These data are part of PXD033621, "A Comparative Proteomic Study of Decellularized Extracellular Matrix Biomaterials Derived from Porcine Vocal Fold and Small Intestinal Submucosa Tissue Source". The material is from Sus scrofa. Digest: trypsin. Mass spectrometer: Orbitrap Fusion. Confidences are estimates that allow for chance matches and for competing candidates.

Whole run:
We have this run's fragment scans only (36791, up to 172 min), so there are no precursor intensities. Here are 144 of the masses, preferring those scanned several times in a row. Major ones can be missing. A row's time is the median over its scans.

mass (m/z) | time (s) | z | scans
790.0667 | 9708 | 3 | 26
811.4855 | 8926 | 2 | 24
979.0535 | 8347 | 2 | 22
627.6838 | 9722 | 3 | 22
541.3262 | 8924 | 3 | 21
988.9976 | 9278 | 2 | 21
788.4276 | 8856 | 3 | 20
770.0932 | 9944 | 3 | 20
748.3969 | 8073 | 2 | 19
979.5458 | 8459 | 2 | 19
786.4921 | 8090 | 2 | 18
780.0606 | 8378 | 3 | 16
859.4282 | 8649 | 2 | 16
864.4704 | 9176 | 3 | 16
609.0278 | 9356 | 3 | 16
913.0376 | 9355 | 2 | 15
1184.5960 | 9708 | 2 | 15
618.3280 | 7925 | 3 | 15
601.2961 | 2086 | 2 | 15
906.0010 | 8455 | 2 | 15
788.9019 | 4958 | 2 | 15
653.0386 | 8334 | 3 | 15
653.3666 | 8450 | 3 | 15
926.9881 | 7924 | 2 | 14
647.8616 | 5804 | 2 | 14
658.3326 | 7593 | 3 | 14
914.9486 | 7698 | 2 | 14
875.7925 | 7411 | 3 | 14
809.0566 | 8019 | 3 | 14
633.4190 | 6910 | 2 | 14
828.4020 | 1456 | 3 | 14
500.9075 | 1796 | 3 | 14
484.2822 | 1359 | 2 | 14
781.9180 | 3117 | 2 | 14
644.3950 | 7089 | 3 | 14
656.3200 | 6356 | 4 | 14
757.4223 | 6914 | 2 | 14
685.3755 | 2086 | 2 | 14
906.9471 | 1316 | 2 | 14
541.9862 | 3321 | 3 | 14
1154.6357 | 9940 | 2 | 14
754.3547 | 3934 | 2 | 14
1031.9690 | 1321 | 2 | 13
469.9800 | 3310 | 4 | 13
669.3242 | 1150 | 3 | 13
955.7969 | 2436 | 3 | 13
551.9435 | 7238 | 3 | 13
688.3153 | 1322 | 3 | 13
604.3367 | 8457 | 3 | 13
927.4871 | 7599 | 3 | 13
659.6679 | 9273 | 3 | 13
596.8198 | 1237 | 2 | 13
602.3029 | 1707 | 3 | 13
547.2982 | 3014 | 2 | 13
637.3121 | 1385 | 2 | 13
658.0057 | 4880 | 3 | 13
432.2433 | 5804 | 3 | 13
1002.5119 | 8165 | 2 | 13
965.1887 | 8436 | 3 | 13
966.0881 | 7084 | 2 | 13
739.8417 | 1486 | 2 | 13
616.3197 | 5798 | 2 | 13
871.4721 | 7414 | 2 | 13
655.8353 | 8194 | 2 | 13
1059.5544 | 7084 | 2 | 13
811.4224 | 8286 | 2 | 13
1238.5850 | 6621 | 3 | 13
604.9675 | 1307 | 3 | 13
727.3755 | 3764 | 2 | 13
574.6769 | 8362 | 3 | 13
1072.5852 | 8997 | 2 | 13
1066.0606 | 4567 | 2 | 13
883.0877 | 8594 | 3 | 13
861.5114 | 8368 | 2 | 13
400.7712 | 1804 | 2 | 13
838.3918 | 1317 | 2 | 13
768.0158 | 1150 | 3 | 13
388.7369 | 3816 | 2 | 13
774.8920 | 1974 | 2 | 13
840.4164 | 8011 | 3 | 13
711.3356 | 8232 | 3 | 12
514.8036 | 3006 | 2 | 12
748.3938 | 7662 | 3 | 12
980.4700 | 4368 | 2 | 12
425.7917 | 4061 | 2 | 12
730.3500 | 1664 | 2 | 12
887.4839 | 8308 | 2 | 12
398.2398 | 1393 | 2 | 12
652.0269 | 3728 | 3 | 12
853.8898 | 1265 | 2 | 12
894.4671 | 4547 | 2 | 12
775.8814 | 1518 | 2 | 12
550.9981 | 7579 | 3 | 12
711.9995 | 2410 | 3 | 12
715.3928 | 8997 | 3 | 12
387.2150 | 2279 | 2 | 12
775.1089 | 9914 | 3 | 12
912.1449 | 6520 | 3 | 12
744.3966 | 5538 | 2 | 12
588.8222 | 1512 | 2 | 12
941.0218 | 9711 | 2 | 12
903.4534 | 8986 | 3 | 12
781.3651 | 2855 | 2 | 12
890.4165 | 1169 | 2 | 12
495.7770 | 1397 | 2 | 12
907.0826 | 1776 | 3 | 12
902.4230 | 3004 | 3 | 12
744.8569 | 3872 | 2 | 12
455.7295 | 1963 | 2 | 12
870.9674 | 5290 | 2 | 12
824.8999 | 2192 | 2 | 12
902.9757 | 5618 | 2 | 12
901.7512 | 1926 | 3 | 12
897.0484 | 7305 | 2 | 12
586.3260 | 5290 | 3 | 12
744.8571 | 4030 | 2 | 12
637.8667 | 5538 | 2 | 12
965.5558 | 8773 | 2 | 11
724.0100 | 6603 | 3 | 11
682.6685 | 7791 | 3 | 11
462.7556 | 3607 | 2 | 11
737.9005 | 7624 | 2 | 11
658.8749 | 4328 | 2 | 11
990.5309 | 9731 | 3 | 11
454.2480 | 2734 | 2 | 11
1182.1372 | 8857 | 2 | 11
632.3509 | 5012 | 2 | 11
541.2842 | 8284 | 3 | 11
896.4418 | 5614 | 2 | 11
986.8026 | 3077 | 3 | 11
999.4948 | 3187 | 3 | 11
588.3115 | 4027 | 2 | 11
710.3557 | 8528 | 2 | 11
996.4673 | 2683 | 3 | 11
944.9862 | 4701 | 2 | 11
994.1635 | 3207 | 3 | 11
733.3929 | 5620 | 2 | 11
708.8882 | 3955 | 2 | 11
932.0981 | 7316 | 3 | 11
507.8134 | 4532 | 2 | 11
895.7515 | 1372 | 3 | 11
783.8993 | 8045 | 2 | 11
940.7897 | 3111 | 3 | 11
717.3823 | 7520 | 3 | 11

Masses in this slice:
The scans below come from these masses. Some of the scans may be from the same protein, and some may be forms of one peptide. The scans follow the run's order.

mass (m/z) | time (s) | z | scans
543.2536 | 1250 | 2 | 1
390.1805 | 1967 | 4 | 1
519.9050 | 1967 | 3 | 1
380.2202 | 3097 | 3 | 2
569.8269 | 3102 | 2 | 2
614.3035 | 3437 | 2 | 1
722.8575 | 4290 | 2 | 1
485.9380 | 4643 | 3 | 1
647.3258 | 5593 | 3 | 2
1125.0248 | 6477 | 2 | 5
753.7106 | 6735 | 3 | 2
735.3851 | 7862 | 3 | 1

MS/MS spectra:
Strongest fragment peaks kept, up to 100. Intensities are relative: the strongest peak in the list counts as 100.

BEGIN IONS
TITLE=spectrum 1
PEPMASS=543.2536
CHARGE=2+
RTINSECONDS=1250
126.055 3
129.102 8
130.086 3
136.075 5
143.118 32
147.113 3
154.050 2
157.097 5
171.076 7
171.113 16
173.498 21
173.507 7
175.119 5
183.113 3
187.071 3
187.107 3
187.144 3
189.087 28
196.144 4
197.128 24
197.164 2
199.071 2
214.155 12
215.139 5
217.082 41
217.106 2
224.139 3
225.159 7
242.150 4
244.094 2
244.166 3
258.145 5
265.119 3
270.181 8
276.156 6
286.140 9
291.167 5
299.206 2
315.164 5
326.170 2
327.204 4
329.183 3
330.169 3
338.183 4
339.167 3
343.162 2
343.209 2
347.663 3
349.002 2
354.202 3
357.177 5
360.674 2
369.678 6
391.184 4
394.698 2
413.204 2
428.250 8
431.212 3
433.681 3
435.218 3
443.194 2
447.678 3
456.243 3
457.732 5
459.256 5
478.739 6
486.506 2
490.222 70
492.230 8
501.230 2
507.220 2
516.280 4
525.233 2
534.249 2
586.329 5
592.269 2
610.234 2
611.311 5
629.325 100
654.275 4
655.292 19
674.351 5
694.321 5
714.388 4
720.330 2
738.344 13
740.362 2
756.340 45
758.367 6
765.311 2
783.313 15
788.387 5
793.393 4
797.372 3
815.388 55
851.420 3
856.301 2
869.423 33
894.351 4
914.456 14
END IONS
Identified fragments: 756.340 [y6], 217.082 [b2], 869.423 [y7], 189.087 [a2], 655.292 [y5], 492.230 [y4], 129.102 [y1-H2O], 276.156 [y2], 258.145 [y2-H2O], 136.075 [imm Y], 391.184 [y3], 147.113 [y1], 330.169 [b3], 130.086 [y1-NH3], 851.420 [y7-H2O], 431.212 [b4], 435.218 [y7++], 534.249 [precursor-H2O++], 199.071 [b2-H2O], 413.204 [b4-H2O]
Possible peptides:
1. SEITYTDEK, probability 0.99
Protein: Alpha-1-acid glycoprotein (A0A480W4S2)

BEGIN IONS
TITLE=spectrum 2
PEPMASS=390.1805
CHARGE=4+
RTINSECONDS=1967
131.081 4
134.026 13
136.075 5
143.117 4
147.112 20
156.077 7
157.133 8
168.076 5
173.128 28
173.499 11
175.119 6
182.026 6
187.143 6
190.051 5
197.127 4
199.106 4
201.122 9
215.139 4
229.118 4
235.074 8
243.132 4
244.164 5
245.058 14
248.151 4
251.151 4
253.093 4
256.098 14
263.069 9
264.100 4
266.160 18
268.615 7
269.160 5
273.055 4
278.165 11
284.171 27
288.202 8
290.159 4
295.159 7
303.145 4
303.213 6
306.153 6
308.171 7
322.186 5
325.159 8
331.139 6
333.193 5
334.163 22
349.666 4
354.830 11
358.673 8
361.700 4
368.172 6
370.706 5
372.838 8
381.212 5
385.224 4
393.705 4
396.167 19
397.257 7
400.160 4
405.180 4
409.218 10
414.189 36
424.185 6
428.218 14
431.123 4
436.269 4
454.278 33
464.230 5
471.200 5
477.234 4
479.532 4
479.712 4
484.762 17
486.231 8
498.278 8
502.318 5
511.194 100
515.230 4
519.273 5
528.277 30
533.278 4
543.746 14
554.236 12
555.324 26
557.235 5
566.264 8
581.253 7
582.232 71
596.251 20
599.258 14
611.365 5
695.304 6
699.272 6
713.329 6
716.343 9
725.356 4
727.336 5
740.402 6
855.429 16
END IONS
Identified fragments: 511.194 [b4-H2O], 582.232 [b5-H2O], 414.189 [y7-H2O++], 454.278 [y4], 284.171 [y2], 555.324 [y5], 147.112 [y1], 396.167 [b3-H2O], 266.160 [y2-H2O], 256.098 [b4-H2O++], 278.165 [y5++], 409.218 [int. TGIH], 716.343 [y6], 358.673 [y6++], 397.257 [y3], 308.171 [int. GIH], 695.304 [b6-H2O], 713.329 [b6], 269.160 [y5-H2O++], 471.200 [b12+++], 436.269 [y4-H2O], 349.666 [y6-H2O++], 400.160 [int. FHD]
Possible peptides:
1. EFHDAIEC[Carboxymethyl]TGIHK, probability 0.99
Protein: Alpha-1-acid glycoprotein (A0A480W4S2)

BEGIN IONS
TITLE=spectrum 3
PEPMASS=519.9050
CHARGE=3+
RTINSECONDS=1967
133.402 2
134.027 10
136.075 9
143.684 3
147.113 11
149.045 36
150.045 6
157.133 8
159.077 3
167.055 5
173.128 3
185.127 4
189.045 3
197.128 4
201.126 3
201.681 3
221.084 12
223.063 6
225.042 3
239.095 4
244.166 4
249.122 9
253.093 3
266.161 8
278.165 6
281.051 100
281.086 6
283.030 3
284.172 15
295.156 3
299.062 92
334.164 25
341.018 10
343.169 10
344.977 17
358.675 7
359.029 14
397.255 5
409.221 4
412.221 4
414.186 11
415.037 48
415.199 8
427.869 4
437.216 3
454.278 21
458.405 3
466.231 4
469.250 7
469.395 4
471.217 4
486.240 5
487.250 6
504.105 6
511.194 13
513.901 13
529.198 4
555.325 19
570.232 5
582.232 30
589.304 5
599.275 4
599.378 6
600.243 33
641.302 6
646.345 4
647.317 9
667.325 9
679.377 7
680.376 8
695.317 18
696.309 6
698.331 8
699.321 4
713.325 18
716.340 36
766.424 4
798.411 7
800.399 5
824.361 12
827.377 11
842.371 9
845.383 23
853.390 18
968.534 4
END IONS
Same neutral mass as scan 2, in a different charge state and at about the same time. Recurring here: scan 2's y1, y2, y3, y4, y5, y5++, y6 and y6++.
Identified fragments: 716.340 [y6], 600.243 [b5], 582.232 [b5-H2O], 845.383 [y7], 454.278 [y4], 555.325 [y5], 695.317 [b6-H2O], 713.325 [b6], 284.172 [y2], 513.901 [precursor-H2O+++], 511.194 [b4-H2O], 824.361 [b7-H2O], 414.186 [y7-H2O++], 827.377 [y7-H2O], 147.113 [y1], 842.371 [b7], 249.122 [a2], 266.161 [y2-H2O], 698.331 [y6-H2O], 358.675 [y6++], 641.302 [y11++], 278.165 [y5++], 397.255 [y3], 699.321 [y6-NH3], 529.198 [b4], 409.221 [int. TGIH], 471.217 [y8-NH3++], 427.869 [y11+++], 437.216 [int. HDAI]
Possible peptides:
1. EFHDAIEC[Carboxymethyl]TGIHK, probability 0.99
Protein: Alpha-1-acid glycoprotein (A0A480W4S2)

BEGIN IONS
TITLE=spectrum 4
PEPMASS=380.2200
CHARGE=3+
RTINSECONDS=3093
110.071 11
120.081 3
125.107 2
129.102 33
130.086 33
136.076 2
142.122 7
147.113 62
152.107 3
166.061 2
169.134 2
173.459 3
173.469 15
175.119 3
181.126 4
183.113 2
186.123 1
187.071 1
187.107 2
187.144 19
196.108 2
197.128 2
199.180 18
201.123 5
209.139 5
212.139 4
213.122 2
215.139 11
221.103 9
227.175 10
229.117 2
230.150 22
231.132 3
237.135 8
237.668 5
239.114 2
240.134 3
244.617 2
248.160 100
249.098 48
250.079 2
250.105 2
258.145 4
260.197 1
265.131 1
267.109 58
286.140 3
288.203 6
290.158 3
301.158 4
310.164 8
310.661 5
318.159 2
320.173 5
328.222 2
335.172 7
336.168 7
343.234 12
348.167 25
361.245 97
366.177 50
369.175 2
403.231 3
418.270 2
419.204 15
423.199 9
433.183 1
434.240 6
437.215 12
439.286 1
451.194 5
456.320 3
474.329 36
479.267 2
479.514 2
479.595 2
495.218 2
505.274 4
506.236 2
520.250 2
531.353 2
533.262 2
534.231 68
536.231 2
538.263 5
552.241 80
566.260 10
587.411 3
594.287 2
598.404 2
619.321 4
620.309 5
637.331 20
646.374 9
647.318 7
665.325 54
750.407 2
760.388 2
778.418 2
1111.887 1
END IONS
Identified fragments: 248.160 [y2], 361.245 [y3], 552.241 [b5], 534.231 [b5-H2O], 147.113 [y1], 267.109 [b2], 665.325 [b6], 366.177 [b3], 249.098 [b2-H2O], 474.329 [y4], 130.086 [y1-NH3], 129.102 [y1-H2O], 348.167 [b3-H2O], 230.150 [y2-H2O], 637.331 [a6], 187.144 [int. LT-CO], 199.180 [int. LL-CO], 419.204 [b4-H2O], 343.234 [y3-H2O], 437.215 [b4], 110.071 [imm H], 215.139 [int. LT], 227.175 [int. LL], 423.199 [int. HVAD], 237.135 [int. HV], 647.318 [b6-H2O], 209.139 [int. HV-CO], 201.123 [int. DL-CO], 237.668 [y4++], 181.126 [y3++], 456.320 [y4-H2O], 587.411 [y5], 286.140 [int. VAD], 231.132 [y2-NH3], 239.114 [a2], 197.128 [int. LT-H2O], 328.222 [int. LLT], 229.117 [int. DL], 187.071 [int. AD]
Possible peptides:
1. EHVADLLLTK, probability 0.99
Protein: Alpha-1-acid glycoprotein (A0A480W4S2)

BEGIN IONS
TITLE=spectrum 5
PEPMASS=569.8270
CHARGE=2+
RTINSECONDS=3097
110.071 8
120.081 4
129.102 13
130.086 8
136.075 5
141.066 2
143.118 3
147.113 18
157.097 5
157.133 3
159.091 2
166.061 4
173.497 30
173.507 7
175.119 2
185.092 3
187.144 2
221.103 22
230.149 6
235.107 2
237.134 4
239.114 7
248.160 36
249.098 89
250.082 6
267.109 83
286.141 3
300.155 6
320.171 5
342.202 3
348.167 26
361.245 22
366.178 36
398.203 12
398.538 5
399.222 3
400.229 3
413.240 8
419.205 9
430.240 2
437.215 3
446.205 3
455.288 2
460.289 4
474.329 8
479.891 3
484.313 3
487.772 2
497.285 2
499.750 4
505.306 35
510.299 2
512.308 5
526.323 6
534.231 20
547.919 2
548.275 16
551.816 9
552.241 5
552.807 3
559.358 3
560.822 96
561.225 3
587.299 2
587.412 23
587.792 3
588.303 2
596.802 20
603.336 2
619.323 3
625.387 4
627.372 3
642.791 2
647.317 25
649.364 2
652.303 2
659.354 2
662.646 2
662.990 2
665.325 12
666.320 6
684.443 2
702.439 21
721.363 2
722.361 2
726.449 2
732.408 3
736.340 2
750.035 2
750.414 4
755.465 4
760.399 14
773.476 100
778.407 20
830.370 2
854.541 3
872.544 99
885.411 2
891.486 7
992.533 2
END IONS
Same neutral mass as scan 4, at another charge and at about the same time. Shared peaks include scan 4's b4, b5, b6, y1, y2, y3, y4 and y5.
Identified fragments: 773.476 [y7], 872.544 [y8], 560.822 [precursor-H2O++], 249.098 [b2-H2O], 267.109 [b2], 248.160 [y2], 366.178 [b3], 505.306 [y9++], 348.167 [b3-H2O], 647.317 [b6-H2O], 587.412 [y5], 361.245 [y3], 702.439 [y6], 534.231 [b5-H2O], 778.407 [b7], 147.113 [y1], 760.399 [b7-H2O], 129.102 [y1-H2O], 665.325 [b6], 419.205 [b4-H2O], 474.329 [y4], 130.086 [y1-NH3], 110.071 [imm H], 413.240 [int. ADLL], 239.114 [a2], 891.486 [b8], 300.155 [int. ADL], 230.149 [y2-H2O], 552.241 [b5], 750.414 [a7], 755.465 [y7-H2O], 237.134 [int. HV], 342.202 [int. DLL], 437.215 [b4], 854.541 [y8-H2O], 286.141 [int. VAD], 399.222 [int. VADL], 992.533 [b9], 487.772 [b9-H2O++], 455.288 [int. DLLL]
Possible peptides:
1. EHVADLLLTK, probability 0.99
Protein: Alpha-1-acid glycoprotein (A0A480W4S2)

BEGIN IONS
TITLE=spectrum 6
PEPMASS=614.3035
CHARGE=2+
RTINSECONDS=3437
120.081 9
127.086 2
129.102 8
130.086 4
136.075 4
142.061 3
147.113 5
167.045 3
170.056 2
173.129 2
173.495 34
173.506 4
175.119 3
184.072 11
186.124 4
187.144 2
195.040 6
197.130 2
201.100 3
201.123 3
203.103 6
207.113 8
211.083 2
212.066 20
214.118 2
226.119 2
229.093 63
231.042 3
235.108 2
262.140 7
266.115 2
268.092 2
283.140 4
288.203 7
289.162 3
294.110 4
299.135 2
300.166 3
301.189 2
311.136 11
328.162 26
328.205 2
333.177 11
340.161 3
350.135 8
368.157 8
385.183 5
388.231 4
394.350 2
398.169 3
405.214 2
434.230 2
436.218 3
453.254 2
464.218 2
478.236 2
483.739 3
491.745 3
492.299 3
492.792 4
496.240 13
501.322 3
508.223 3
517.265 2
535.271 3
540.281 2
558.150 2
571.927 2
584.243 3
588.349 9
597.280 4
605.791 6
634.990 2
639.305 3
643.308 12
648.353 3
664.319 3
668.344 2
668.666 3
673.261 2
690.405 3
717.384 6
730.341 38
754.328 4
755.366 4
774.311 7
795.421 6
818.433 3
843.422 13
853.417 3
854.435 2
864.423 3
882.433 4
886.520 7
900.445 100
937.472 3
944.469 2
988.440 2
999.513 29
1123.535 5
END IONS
Identified fragments: 900.445 [y8], 229.093 [b2], 730.341 [y6], 999.513 [y9], 328.162 [b3], 212.066 [b2-NH3], 843.422 [y7], 496.240 [y4], 643.308 [y5], 311.136 [b3-NH3], 333.177 [y3], 120.081 [imm F], 350.135 [int. YAD], 129.102 [y1-H2O], 368.157 [b4-NH3], 207.113 [int. SF-CO], 262.140 [y2], 605.791 [precursor-NH3++], 147.113 [y1], 385.183 [b4], 136.075 [imm Y], 186.124 [int. NV-CO], 130.086 [y1-NH3], 882.433 [y8-H2O], 201.123 [int. LS], 491.745 [y9-NH3++], 300.166 [a3], 398.169 [int. SFY], 201.100 [a2], 235.108 [int. SF], 211.083 [b2-H2O], 214.118 [int. NV], 405.214 [int. GLSF], 173.129 [int. LS-CO]
Possible peptides:
1. NNVGLSFYADK, probability 0.99
Protein: Alpha-1-acid glycoprotein (A0A480W4S2)

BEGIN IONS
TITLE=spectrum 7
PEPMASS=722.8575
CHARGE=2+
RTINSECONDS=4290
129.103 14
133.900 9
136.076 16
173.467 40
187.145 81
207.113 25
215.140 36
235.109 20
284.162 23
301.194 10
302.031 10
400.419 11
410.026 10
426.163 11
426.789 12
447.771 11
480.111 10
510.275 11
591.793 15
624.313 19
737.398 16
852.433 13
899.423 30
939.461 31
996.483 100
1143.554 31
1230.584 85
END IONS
Identified fragments: 996.483 [y9], 1230.584 [y11], 187.145 [a2], 215.140 [b2], 939.461 [y8], 1143.554 [y10], 207.113 [int. SF-CO], 284.162 [b3-H2O], 235.109 [int. SF], 624.313 [y5], 737.398 [y6], 136.076 [imm Y], 852.433 [y7], 510.275 [y4]
Possible peptides:
1. TLSFGSDLNYATR, probability 0.99
Protein: Eukaryotic translation initiation factor 3 subunit A (EIF3A, A0A4X1SXH6)

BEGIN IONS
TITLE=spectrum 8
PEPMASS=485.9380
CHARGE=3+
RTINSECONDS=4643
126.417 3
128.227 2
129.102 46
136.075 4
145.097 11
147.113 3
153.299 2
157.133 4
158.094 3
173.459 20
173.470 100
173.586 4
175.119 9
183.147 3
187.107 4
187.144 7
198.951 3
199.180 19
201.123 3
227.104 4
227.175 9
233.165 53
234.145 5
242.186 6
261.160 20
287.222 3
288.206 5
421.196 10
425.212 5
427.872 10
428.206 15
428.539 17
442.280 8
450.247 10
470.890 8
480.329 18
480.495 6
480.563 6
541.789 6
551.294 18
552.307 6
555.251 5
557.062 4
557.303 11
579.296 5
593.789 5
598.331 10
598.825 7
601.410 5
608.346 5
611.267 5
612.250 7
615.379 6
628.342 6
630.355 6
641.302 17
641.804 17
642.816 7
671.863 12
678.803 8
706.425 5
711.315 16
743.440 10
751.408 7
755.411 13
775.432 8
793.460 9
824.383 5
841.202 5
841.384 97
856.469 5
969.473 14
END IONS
Identified fragments: 841.384 [y7], 233.165 [a2], 261.160 [b2], 969.473 [y8], 671.863 [y11++], 598.331 [y10++], 421.196 [y7++], 175.119 [y1], 541.789 [y9++], 136.075 [imm Y], 227.104 [y3++], 158.094 [y1-NH3]
Possible peptides:
1. LFIIKPSGFYDR, probability 0.99
Protein: NADH dehydrogenase [ubiquinone] 1 beta subcomplex subunit 5, mitochondrial (NDUFB5, A0A8D0U647)

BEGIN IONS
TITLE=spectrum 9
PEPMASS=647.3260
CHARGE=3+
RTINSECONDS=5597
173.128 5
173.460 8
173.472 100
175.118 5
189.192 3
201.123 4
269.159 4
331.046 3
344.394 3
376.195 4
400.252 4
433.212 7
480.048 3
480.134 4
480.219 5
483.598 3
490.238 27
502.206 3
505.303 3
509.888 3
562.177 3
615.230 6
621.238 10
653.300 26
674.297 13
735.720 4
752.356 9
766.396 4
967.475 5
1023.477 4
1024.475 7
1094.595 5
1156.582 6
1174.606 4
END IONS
Identified fragments: 490.238 [y6], 653.300 [y7], 1024.475 [y12], 433.212 [y5], 1156.582 [b15-H2O], 175.118 [y1], 967.475 [y11], 766.396 [y8], 1174.606 [b15], 376.195 [y4]
Possible peptides:
1. GGSLLAGVGGFGGGSLYGGGGSR, probability 0.90
Protein: Keratin 15 (KRT15, A0A8D1U7B0) (or a close relative)

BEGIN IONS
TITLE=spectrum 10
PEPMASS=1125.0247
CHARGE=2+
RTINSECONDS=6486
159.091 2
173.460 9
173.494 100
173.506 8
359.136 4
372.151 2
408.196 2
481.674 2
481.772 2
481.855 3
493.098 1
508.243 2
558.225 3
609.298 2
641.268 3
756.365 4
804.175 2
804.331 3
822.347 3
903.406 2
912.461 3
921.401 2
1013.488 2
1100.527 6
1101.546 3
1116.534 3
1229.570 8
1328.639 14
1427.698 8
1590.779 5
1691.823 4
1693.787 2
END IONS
Identified fragments: 1328.639 [y12], 1229.570 [y11], 1427.698 [y13], 1100.527 [y10], 1590.779 [y14], 756.365 [y6], 1691.823 [y15], 359.136 [b3], 558.225 [b6], 912.461 [y8], 804.331 [b8-H2O], 641.268 [b7-H2O], 822.347 [b8], 1116.534 [precursor-NH3++], 159.091 [imm W], 609.298 [y5], 508.243 [y4], 921.401 [b9], 1013.488 [y9], 903.406 [b9-H2O]
Possible peptides:
1. WGDAGATYVVESTGVFTTMEK, probability 0.99
Protein: Glyceraldehyde-3-phosphate dehydrogenase (GAPDH, P00355)

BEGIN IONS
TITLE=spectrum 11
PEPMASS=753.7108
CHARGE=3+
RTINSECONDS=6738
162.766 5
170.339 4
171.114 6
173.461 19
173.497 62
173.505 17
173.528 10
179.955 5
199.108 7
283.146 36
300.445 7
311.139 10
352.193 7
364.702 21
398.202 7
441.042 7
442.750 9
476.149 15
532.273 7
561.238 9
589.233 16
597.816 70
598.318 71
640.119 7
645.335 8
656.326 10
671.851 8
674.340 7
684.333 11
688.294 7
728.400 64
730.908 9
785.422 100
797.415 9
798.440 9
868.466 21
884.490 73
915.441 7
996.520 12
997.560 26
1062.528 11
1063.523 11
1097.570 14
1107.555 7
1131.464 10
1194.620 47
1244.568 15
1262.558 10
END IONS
Identified fragments: 785.422 [y7], 884.490 [y8], 728.400 [y6], 364.702 [y6++], 589.233 [b6], 476.149 [b5], 1244.568 [b13-H2O], 1262.558 [b13], 1131.464 [b12-H2O], 442.750 [y8++], 561.238 [a6], 688.294 [b7], 532.273 [y4]
Possible peptides:
1. GGC[Carboxymethyl]EAIVDTGTSLIVGPVEEVR, probability 0.90
Protein: a variant or close relative of Cathepsin D (CTSD, P00795)

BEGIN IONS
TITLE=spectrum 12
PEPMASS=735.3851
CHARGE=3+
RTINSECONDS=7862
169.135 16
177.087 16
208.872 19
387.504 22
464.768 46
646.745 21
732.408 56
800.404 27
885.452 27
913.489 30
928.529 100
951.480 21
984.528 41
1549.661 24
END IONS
Identified fragments: 928.529 [y9], 732.408 [y7], 464.768 [y9++], 984.528 [b8], 913.489 [b7], 800.404 [b6]
Possible peptides:
1. DWNK[Carboxymethyl]VVLAYEPVWAIGTGK, probability 0.35
Protein: Triosephosphate isomerase (TPI1, Q29371), if the peptide is right

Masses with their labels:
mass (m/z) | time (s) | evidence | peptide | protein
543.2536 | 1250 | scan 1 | SEITYTDEK | Alpha-1-acid glycoprotein (A0A480W4S2)
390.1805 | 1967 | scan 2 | EFHDAIEC[Carboxymethyl]TGIHK | Alpha-1-acid glycoprotein (A0A480W4S2)
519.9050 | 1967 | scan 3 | EFHDAIEC[Carboxymethyl]TGIHK | Alpha-1-acid glycoprotein (A0A480W4S2)
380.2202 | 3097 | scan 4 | EHVADLLLTK | Alpha-1-acid glycoprotein (A0A480W4S2)
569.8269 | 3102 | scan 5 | EHVADLLLTK | Alpha-1-acid glycoprotein (A0A480W4S2)
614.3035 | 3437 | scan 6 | NNVGLSFYADK | Alpha-1-acid glycoprotein (A0A480W4S2)
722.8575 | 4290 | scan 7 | TLSFGSDLNYATR | EIF3A
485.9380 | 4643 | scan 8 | LFIIKPSGFYDR | NDUFB5
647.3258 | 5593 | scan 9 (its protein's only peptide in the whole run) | GGSLLAGVGGFGGGSLYGGGGSR | KRT15 (or a close relative) (rests on one peptide)
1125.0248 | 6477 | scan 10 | WGDAGATYVVESTGVFTTMEK | GAPDH
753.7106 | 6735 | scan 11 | GGC[Carboxymethyl]EAIVDTGTSLIVGPVEEVR | a variant or close relative of CTSD
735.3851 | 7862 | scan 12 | DWNK[Carboxymethyl]VVLAYEPVWAIGTGK (only a guess) | TPI1, if the peptide is right

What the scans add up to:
- Scans 1, 2, 3, 4, 5 and 6: 4 peptides of Alpha-1-acid glycoprotein (A0A480W4S2). These scans cover residues 114-123, 138-148 and 158-179 of its 203 residues.